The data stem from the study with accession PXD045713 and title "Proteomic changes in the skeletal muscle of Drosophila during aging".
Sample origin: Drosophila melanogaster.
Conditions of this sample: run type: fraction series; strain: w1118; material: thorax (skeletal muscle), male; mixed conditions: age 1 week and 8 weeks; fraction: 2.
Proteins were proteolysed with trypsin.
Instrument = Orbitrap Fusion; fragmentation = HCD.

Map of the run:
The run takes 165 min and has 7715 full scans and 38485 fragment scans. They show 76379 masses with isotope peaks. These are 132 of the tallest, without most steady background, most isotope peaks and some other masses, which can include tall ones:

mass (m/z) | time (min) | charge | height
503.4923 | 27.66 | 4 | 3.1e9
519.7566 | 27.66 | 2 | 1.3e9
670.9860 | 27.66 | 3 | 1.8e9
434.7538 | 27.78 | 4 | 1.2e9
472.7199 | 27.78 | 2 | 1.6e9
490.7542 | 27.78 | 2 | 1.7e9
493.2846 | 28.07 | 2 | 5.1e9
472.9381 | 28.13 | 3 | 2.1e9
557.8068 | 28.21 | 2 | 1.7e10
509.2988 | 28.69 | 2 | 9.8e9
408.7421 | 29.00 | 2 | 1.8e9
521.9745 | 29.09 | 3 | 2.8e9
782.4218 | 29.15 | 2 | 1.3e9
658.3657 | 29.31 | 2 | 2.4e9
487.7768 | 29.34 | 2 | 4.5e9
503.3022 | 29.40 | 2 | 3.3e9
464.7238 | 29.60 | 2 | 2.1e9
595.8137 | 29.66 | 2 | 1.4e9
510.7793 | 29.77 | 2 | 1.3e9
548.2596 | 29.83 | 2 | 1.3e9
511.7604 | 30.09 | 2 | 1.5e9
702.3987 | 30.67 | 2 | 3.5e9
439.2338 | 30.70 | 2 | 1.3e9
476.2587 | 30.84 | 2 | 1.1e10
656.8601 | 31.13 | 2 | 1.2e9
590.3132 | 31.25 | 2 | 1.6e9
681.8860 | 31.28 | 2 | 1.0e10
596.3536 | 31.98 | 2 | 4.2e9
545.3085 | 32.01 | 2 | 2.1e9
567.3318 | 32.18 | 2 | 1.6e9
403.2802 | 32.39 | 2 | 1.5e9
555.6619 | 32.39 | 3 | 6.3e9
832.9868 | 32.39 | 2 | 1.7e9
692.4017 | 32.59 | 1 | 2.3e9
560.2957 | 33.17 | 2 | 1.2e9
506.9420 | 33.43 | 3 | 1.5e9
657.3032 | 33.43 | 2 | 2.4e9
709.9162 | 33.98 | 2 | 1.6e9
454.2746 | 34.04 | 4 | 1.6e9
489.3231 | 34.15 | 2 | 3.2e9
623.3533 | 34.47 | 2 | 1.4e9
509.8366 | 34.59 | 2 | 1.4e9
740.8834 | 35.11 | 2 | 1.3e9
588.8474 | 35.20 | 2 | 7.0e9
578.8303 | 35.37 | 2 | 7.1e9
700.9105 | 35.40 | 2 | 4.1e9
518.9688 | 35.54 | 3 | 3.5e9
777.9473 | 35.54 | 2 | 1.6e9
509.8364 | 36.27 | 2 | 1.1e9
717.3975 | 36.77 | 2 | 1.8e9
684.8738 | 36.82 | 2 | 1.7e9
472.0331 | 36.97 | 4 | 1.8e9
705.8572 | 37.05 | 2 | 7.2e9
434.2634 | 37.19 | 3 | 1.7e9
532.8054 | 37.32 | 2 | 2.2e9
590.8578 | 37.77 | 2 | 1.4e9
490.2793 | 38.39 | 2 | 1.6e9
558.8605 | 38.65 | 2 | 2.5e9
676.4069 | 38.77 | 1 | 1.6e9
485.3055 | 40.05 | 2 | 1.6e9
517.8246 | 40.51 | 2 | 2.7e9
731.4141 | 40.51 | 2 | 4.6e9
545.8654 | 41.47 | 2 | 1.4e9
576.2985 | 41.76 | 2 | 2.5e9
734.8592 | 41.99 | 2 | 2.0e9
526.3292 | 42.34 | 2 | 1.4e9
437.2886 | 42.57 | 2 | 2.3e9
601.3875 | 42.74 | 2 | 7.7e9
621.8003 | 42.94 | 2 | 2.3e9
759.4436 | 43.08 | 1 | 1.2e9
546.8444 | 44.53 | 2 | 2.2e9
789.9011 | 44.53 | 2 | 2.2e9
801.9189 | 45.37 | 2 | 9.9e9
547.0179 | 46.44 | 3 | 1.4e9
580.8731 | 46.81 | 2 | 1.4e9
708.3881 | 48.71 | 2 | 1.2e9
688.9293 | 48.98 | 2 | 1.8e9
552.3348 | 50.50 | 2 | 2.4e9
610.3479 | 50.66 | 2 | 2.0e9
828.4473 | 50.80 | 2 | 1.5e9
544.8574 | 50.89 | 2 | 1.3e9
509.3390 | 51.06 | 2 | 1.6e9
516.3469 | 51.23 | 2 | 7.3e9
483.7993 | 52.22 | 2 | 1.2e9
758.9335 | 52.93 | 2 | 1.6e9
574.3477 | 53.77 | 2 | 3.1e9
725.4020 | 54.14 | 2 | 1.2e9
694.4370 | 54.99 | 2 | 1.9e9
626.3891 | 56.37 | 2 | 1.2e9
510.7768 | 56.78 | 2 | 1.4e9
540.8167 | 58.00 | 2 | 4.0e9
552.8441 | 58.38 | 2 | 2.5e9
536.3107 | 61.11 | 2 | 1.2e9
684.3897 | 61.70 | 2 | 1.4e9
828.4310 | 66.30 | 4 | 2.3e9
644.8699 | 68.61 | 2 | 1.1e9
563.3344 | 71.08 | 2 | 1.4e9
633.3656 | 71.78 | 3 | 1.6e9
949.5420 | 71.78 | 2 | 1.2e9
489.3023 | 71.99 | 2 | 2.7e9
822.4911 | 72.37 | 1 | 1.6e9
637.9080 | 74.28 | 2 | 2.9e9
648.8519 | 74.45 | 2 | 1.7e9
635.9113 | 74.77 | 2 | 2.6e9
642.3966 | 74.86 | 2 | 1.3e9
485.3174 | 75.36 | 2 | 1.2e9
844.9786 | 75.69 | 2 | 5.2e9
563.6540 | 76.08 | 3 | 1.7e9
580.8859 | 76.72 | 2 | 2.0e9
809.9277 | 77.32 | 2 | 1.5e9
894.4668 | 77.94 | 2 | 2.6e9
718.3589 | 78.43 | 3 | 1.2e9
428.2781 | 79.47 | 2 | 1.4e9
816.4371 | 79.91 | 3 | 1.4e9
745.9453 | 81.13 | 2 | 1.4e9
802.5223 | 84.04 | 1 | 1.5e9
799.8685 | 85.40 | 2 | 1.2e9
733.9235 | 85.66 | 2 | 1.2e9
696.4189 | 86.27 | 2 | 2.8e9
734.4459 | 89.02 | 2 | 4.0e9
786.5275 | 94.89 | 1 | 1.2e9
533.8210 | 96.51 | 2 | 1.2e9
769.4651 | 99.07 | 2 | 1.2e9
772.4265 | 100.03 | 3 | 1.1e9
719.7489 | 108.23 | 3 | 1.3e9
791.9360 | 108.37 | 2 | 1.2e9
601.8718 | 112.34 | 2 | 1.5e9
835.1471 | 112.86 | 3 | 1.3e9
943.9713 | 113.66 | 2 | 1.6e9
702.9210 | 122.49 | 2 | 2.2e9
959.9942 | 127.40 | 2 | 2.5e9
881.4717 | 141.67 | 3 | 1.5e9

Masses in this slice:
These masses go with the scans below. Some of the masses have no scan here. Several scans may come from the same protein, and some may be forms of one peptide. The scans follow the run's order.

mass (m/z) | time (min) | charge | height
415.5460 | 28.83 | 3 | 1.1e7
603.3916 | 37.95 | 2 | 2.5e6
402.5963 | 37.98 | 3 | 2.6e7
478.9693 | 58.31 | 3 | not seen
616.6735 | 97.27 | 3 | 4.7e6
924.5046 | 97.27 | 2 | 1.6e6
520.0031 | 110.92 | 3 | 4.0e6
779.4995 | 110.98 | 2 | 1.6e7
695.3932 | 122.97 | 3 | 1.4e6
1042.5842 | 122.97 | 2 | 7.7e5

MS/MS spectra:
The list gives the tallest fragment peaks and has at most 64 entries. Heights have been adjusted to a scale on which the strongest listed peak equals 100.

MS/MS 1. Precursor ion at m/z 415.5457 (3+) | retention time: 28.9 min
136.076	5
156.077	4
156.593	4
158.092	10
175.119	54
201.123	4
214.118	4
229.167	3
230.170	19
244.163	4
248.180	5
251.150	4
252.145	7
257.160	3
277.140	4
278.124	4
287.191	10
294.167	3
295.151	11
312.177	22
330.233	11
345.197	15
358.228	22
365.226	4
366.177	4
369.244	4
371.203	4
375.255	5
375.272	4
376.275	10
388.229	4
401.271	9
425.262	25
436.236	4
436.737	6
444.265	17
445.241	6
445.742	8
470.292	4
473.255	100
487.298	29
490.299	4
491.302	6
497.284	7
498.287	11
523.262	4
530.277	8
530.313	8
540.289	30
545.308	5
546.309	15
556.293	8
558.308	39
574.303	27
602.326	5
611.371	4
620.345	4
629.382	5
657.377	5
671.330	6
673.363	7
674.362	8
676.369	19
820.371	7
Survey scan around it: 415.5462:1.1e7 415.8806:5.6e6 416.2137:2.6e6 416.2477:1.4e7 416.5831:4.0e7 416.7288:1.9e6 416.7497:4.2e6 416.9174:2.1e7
Interpretation: [TMT6plex]-GADTMDIHR (99%)
Protein: GH11935p (Ostgamma, Q8SY53)
Peak labels:
- 175.12: y1
- 312.18: y2
- 156.59: y2 2+
- 425.26: y3
- 540.29: y4
- 671.33: y5
- 287.19: b1
- 358.23: b2
- 473.26: b3
- 574.30: b4
- 820.37: b6
- 158.09: y1-NH3
- 294.17: y2-H2O
- 295.15: y2-NH3
- 523.26: y4-NH3
- 556.29: b4-H2O
- 330.23: a2
- 546.31: a4
- 251.15: IH internal
- 366.18: DIH internal
- 230.17: intact tag

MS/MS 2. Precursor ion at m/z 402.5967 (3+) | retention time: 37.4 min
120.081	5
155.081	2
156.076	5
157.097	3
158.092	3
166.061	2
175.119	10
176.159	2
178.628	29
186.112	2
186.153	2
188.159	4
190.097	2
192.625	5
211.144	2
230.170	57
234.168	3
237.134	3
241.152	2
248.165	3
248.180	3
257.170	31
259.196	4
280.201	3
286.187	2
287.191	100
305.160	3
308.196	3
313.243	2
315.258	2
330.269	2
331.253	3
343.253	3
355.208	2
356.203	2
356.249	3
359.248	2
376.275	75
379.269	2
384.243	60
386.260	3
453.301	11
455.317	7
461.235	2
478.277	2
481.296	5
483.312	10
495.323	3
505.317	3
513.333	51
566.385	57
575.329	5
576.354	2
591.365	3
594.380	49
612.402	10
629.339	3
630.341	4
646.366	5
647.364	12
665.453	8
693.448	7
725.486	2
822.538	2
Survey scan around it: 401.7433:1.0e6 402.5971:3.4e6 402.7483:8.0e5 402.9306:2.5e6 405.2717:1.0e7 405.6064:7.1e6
Interpretation: [TMT6plex]-GPPLVHK[TMT6plex] (99%)
Protein: GH11935p (Ostgamma, Q8SY53)
Peak labels:
- 376.28: y1
- 513.33: y2
- 257.17: y2 2+
- 612.40: y3
- 725.49: y4
- 822.54: y5
- 287.19: b1
- 384.24: b2
- 481.30: b3
- 594.38: b4
- 693.45: b5
- 359.25: y1-NH3
- 495.32: y2-H2O
- 259.20: a1
- 356.25: a2
- 453.30: a3
- 566.39: a4
- 665.45: a5
- 211.14: PL internal
- 237.13: VH internal
- 308.20: PPL internal
- 230.17: intact tag

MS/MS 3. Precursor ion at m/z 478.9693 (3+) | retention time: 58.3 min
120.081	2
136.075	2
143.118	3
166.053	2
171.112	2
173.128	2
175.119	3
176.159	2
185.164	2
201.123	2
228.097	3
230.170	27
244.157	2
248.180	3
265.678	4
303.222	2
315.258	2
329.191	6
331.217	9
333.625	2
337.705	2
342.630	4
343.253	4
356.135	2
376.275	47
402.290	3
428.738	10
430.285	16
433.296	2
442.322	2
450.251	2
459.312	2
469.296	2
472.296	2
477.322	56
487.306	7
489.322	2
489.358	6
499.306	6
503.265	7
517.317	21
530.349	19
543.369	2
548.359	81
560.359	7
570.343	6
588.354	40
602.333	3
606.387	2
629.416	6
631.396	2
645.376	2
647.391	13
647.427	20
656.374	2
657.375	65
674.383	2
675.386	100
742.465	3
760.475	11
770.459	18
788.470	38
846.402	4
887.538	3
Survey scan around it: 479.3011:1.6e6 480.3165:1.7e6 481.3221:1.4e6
Interpretation: [TMT6plex]-TVSASLVATK[TMT6plex] (99%)
Protein: Ketimine reductase mu-crystallin (Dmel\CG4872, Q8SY58)
Peak labels:
- 376.28: y1
- 477.32: y2
- 548.36: y3
- 647.43: y4
- 331.22: b1
- 430.29: b2
- 517.32: b3
- 588.35: b4
- 675.39: b5
- 788.47: b6
- 887.54: b7
- 459.31: y2-H2O
- 530.35: y3-H2O
- 265.68: y3-H2O 2+
- 629.42: y4-H2O
- 499.31: b3-H2O
- 570.34: b4-H2O
- 657.38: b5-H2O
- 770.46: b6-H2O
- 303.22: a1
- 402.29: a2
- 489.32: a3
- 560.36: a4
- 647.39: a5
- 760.48: a6
- 143.12: VA-CO internal
- 171.11: VA internal
- 173.13: SL-CO internal
- 201.12: SL internal
- 230.17: intact tag

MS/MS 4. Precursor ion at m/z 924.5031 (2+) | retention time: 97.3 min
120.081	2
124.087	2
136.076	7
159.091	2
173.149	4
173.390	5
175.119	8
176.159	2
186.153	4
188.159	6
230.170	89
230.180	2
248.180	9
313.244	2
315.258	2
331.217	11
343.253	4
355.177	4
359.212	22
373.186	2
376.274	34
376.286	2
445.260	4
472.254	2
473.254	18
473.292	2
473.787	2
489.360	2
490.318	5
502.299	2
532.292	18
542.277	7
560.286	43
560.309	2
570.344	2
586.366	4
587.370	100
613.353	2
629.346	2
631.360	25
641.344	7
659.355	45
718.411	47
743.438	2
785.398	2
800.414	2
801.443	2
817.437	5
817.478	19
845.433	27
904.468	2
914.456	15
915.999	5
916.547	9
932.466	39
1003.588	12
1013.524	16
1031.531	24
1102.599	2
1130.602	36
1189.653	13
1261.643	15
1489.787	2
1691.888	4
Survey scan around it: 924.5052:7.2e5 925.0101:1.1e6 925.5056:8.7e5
Interpretation: [TMT6plex]-ENSVWSVVMPNK[TMT6plex] (99%)
Protein: Very-long-chain (3R)-3-hydroxyacyl-CoA dehydratase (Hacd1, Q9VKD2)
Peak labels:
- 376.27: y1
- 490.32: y2
- 587.37: y3
- 718.41: y4
- 817.48: y5
- 916.55: y6
- 1189.65: y8
- 1489.79: y11
- 359.21: b1
- 473.25: b2
- 560.29: b3
- 659.36: b4
- 845.43: b5
- 932.47: b6
- 1031.53: b7
- 1130.60: b8
- 1261.64: b9
- 473.29: y2-NH3
- 570.34: y3-NH3
- 542.28: b3-H2O
- 641.34: b4-H2O
- 914.46: b6-H2O
- 1013.52: b7-H2O
- 331.22: a1
- 445.26: a2
- 532.29: a3
- 631.36: a4
- 817.44: a5
- 904.47: a6
- 1102.60: a8
- 916.00: prec-NH3 2+
- 355.18: SVW-H2O internal
- 373.19: SVW internal
- 472.25: VWSV internal
- 159.09: W immonium
- 230.17: intact tag

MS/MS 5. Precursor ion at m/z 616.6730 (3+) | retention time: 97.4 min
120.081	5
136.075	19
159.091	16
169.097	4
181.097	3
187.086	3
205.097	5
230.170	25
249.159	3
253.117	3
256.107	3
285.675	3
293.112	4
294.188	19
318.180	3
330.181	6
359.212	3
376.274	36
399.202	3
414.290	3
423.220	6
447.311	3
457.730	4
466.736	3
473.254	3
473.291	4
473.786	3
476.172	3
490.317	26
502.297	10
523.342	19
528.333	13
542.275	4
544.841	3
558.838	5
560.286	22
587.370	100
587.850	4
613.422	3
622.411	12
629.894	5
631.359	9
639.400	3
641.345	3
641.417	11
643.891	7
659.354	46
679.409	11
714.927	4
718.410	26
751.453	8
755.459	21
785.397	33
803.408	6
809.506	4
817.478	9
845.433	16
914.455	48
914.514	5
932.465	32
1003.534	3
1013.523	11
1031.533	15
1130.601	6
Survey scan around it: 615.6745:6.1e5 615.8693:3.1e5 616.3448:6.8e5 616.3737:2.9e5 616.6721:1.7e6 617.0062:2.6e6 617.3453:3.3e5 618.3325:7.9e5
The same neutral mass as scan 4, at another charge and at about the same time. Shared peaks include that scan's b6, b7, b8, y1, y2, y3, y4 and y5.
Interpretation: [TMT6plex]-ENSVWSVVMPNK[TMT6plex] (99%)
Protein: Very-long-chain (3R)-3-hydroxyacyl-CoA dehydratase (Hacd1, Q9VKD2)
Peak labels:
- 376.27: y1
- 490.32: y2
- 587.37: y3
- 294.19: y3 2+
- 718.41: y4
- 817.48: y5
- 502.30: y7 2+
- 359.21: b1
- 473.25: b2
- 560.29: b3
- 659.35: b4
- 845.43: b5
- 932.47: b6
- 1031.53: b7
- 1130.60: b8
- 473.29: y2-NH3
- 285.68: y3-NH3 2+
- 542.28: b3-H2O
- 641.35: b4-H2O
- 914.46: b6-H2O
- 1013.52: b7-H2O
- 631.36: a4
- 1003.53: a7
- 330.18: VVM internal
- 159.09: W immonium
- 230.17: intact tag

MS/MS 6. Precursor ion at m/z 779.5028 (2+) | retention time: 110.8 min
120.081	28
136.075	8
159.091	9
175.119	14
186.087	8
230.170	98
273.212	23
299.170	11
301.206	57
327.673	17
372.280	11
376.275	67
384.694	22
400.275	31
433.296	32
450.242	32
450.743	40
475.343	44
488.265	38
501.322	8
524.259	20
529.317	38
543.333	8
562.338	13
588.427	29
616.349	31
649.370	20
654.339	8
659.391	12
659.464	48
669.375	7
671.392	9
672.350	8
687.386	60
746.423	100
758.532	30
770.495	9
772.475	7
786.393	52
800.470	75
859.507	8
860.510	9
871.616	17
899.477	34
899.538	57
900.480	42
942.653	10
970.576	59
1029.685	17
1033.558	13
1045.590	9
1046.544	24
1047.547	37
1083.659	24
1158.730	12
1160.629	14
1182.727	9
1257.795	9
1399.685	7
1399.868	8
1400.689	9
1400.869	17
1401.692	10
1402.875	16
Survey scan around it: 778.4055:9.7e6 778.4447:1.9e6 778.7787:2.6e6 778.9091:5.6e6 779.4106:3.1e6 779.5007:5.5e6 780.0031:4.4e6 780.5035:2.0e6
Interpretation: [TMT6plex]-AVESALVAIVK[TMT6plex] (99%)
Protein: Ketimine reductase mu-crystallin (Dmel\CG4872, Q8SY58)
Peak labels:
- 376.28: y1
- 475.34: y2
- 588.43: y3
- 659.46: y4
- 758.53: y5
- 871.62: y6
- 942.65: y7
- 1029.69: y8
- 1158.73: y9
- 1257.80: y10
- 301.21: b1
- 400.28: b2
- 529.32: b3
- 616.35: b4
- 687.39: b5
- 800.47: b6
- 899.54: b7
- 970.58: b8
- 1083.66: b9
- 1182.73: b10
- 669.38: b5-H2O
- 273.21: a1
- 372.28: a2
- 501.32: a3
- 659.39: a5
- 772.48: a6
- 770.50: prec-H2O 2+
- 230.17: intact tag

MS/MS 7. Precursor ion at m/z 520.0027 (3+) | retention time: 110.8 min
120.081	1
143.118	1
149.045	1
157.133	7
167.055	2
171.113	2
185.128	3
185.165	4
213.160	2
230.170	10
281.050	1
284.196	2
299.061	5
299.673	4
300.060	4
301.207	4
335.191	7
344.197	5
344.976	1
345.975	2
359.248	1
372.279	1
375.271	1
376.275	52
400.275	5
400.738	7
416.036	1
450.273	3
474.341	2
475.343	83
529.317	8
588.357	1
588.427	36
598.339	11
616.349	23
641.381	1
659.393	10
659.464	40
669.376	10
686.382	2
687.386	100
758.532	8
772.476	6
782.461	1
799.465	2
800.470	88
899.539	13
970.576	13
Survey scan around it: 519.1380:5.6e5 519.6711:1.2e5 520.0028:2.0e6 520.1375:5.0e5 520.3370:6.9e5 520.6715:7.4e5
Same neutral mass as scan 6, in a different charge state and at about the same time. Shared peaks include scan 6's b6, b7, b8, y1, y2, y3, y4 and y5.
Interpretation: [TMT6plex]-AVESALVAIVK[TMT6plex] (99%)
Protein: Ketimine reductase mu-crystallin (Dmel\CG4872, Q8SY58)
Peak labels:
- 376.28: y1
- 475.34: y2
- 588.43: y3
- 659.46: y4
- 758.53: y5
- 301.21: b1
- 400.28: b2
- 529.32: b3
- 616.35: b4
- 687.39: b5
- 800.47: b6
- 899.54: b7
- 970.58: b8
- 359.25: y1-NH3
- 598.34: b4-H2O
- 669.38: b5-H2O
- 782.46: b6-H2O
- 372.28: a2
- 588.36: a4
- 659.39: a5
- 772.48: a6
- 143.12: VA-CO internal
- 157.13: AL-CO internal
- 171.11: VA internal
- 185.13: AL internal
- 185.17: LV-CO internal
- 213.16: LV internal
- 284.20: ALV internal
- 230.17: intact tag

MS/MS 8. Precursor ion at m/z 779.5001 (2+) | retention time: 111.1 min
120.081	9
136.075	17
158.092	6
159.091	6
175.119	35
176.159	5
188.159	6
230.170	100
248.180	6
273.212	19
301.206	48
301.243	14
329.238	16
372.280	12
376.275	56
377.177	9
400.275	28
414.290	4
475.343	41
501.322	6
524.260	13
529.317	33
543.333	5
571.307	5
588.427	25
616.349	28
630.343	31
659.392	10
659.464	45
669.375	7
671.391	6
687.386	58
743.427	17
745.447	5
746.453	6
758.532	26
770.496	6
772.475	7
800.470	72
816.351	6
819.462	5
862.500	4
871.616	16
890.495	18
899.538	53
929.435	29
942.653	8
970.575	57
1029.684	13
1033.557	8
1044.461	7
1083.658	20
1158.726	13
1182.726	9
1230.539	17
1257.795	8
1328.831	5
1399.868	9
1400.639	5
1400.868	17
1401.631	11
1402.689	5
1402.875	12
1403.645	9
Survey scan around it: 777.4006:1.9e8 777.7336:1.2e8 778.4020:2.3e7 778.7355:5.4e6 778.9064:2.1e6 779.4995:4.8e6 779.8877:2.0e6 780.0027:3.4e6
The same neutral mass as scan 7, at another charge and at about the same time. Recurring here: scan 7's b6, b7, b8, y1, y2, y3, y4 and y5.
Interpretation: [TMT6plex]-AVESALVAIVK[TMT6plex] (99%)
Protein: Ketimine reductase mu-crystallin (Dmel\CG4872, Q8SY58)
Peak labels:
- 376.28: y1
- 475.34: y2
- 588.43: y3
- 659.46: y4
- 758.53: y5
- 871.62: y6
- 942.65: y7
- 1029.68: y8
- 1158.73: y9
- 1257.80: y10
- 301.21: b1
- 400.28: b2
- 529.32: b3
- 616.35: b4
- 687.39: b5
- 800.47: b6
- 899.54: b7
- 970.58: b8
- 1083.66: b9
- 1182.73: b10
- 669.38: b5-H2O
- 273.21: a1
- 372.28: a2
- 501.32: a3
- 659.39: a5
- 772.48: a6
- 770.50: prec-H2O 2+
- 230.17: intact tag

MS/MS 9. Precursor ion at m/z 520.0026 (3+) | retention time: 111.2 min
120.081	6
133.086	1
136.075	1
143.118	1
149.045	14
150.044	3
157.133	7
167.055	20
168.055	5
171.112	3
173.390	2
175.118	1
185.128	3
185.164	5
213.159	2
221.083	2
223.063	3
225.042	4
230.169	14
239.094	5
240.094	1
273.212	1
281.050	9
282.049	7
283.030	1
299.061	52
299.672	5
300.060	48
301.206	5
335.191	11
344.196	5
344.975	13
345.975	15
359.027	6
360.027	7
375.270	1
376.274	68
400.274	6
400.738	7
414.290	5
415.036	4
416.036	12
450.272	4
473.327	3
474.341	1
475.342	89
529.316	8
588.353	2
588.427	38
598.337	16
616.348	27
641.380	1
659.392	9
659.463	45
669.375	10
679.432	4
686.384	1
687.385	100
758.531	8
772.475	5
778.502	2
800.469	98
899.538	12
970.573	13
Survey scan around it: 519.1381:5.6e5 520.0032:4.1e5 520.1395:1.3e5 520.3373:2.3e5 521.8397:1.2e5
Same precursor as scan 7 and at about the same time. Shared peaks include scan 7's b6, b7, b8, y1, y2, y3, y4 and y5.
Interpretation: [TMT6plex]-AVESALVAIVK[TMT6plex] (99%)
Protein: Ketimine reductase mu-crystallin (Dmel\CG4872, Q8SY58)
Peak labels:
- 376.27: y1
- 475.34: y2
- 588.43: y3
- 659.46: y4
- 758.53: y5
- 301.21: b1
- 400.27: b2
- 529.32: b3
- 616.35: b4
- 687.39: b5
- 800.47: b6
- 899.54: b7
- 970.57: b8
- 598.34: b4-H2O
- 669.38: b5-H2O
- 273.21: a1
- 588.35: a4
- 659.39: a5
- 772.48: a6
- 143.12: VA-CO internal
- 157.13: AL-CO internal
- 171.11: VA internal
- 185.13: AL internal
- 185.16: LV-CO internal
- 213.16: LV internal
- 230.17: intact tag

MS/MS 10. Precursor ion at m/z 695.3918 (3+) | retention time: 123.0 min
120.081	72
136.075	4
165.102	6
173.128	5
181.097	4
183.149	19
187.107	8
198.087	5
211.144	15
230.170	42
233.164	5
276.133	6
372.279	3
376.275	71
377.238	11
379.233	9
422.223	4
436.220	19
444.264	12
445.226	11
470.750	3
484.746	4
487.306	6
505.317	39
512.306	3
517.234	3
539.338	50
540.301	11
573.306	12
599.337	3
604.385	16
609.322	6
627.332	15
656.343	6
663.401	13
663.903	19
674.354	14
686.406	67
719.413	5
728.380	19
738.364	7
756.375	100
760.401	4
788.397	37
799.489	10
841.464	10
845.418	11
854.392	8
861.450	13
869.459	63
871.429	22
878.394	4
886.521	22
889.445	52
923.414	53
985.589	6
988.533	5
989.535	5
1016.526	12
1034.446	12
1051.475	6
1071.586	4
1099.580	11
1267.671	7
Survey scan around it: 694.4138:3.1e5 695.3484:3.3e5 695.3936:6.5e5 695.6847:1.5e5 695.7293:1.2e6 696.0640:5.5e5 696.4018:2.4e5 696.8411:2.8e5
Interpretation: [TMT6plex]-VDETNTPLVSIFYK[TMT6plex] (99%)
Protein: acid phosphatase (Acph-1, Q8I0P9)
Peak labels:
- 376.28: y1
- 539.34: y2
- 686.41: y3
- 799.49: y4
- 886.52: y5
- 985.59: y6
- 444.26: b2
- 573.31: b3
- 674.35: b4
- 788.40: b5
- 889.45: b6
- 1099.58: b8
- 869.46: y13-H2O 2+
- 656.34: b4-H2O
- 871.43: b6-H2O
- 1267.67: b10-H2O
- 760.40: a5
- 861.45: a6
- 1071.59: a8
- 183.15: PL-CO internal
- 187.11: VS internal
- 211.14: PL internal
- 120.08: F immonium
- 136.08: Y immonium
- 230.17: intact tag

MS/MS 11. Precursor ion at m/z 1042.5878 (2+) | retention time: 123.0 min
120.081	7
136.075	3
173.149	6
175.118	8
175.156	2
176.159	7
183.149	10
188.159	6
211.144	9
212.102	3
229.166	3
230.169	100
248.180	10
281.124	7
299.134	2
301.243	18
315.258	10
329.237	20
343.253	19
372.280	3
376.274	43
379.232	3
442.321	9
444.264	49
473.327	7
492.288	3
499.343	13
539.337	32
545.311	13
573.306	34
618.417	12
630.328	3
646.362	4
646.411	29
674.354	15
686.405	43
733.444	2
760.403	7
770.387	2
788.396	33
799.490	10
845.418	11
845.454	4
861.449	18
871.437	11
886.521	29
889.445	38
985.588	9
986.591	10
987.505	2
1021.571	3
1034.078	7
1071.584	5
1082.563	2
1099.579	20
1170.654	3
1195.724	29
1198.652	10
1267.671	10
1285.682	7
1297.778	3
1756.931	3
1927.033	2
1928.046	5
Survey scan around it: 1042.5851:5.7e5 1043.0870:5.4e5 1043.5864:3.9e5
Same neutral mass as scan 10, in a different charge state and at about the same time. Recurring here: that scan's b6, b8, y1, y2, y3, y4, y5 and y6.
Interpretation: [TMT6plex]-VDETNTPLVSIFYK[TMT6plex] (99%)
Protein: acid phosphatase (Acph-1, Q8I0P9)
Peak labels:
- 376.27: y1
- 539.34: y2
- 686.41: y3
- 799.49: y4
- 886.52: y5
- 985.59: y6
- 1195.72: y8
- 329.24: b1
- 444.26: b2
- 573.31: b3
- 674.35: b4
- 788.40: b5
- 889.45: b6
- 1099.58: b8
- 1198.65: b9
- 1285.68: b10
- 770.39: b5-H2O
- 871.44: b6-H2O
- 1082.56: b8-NH3
- 1267.67: b10-H2O
- 301.24: a1
- 545.31: a3
- 646.36: a4
- 760.40: a5
- 861.45: a6
- 1071.58: a8
- 1170.65: a9
- 1034.08: prec-NH3 2+
- 183.15: PL-CO internal
- 211.14: PL internal
- 120.08: F immonium
- 136.08: Y immonium
- 230.17: intact tag
- 986.59: y6 iso1

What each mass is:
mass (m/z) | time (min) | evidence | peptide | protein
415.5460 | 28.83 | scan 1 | [TMT6plex]-GADTMDIHR | Ostgamma
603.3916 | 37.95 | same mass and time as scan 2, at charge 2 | [TMT6plex]-GPPLVHK[TMT6plex] | Ostgamma
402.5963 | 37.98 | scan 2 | [TMT6plex]-GPPLVHK[TMT6plex] | Ostgamma
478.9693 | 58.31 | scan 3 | [TMT6plex]-TVSASLVATK[TMT6plex] | Ketimine reductase mu-crystallin (Q8SY58)
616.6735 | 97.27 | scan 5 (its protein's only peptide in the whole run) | [TMT6plex]-ENSVWSVVMPNK[TMT6plex] | Hacd1 (rests on one peptide)
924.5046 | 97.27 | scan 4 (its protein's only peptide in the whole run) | [TMT6plex]-ENSVWSVVMPNK[TMT6plex] | Hacd1 (rests on one peptide)
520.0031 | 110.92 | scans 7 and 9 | [TMT6plex]-AVESALVAIVK[TMT6plex] | Ketimine reductase mu-crystallin (Q8SY58)
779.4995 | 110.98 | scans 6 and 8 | [TMT6plex]-AVESALVAIVK[TMT6plex] | Ketimine reductase mu-crystallin (Q8SY58)
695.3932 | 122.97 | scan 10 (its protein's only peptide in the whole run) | [TMT6plex]-VDETNTPLVSIFYK[TMT6plex] | Acph-1 (rests on one peptide)
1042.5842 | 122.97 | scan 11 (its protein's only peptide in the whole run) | [TMT6plex]-VDETNTPLVSIFYK[TMT6plex] | Acph-1 (rests on one peptide)

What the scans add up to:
- Scans 1 and 2: 2 peptides of GH11935p (Ostgamma, Q8SY53). These scans cover residues 147-155 and 238-244 of its 330 residues.
- Scans 3, 6, 7, 8 and 9: 2 peptides of Ketimine reductase mu-crystallin (Dmel\CG4872, Q8SY58). These scans cover residues 26-36 and 142-151 of its 355 residues.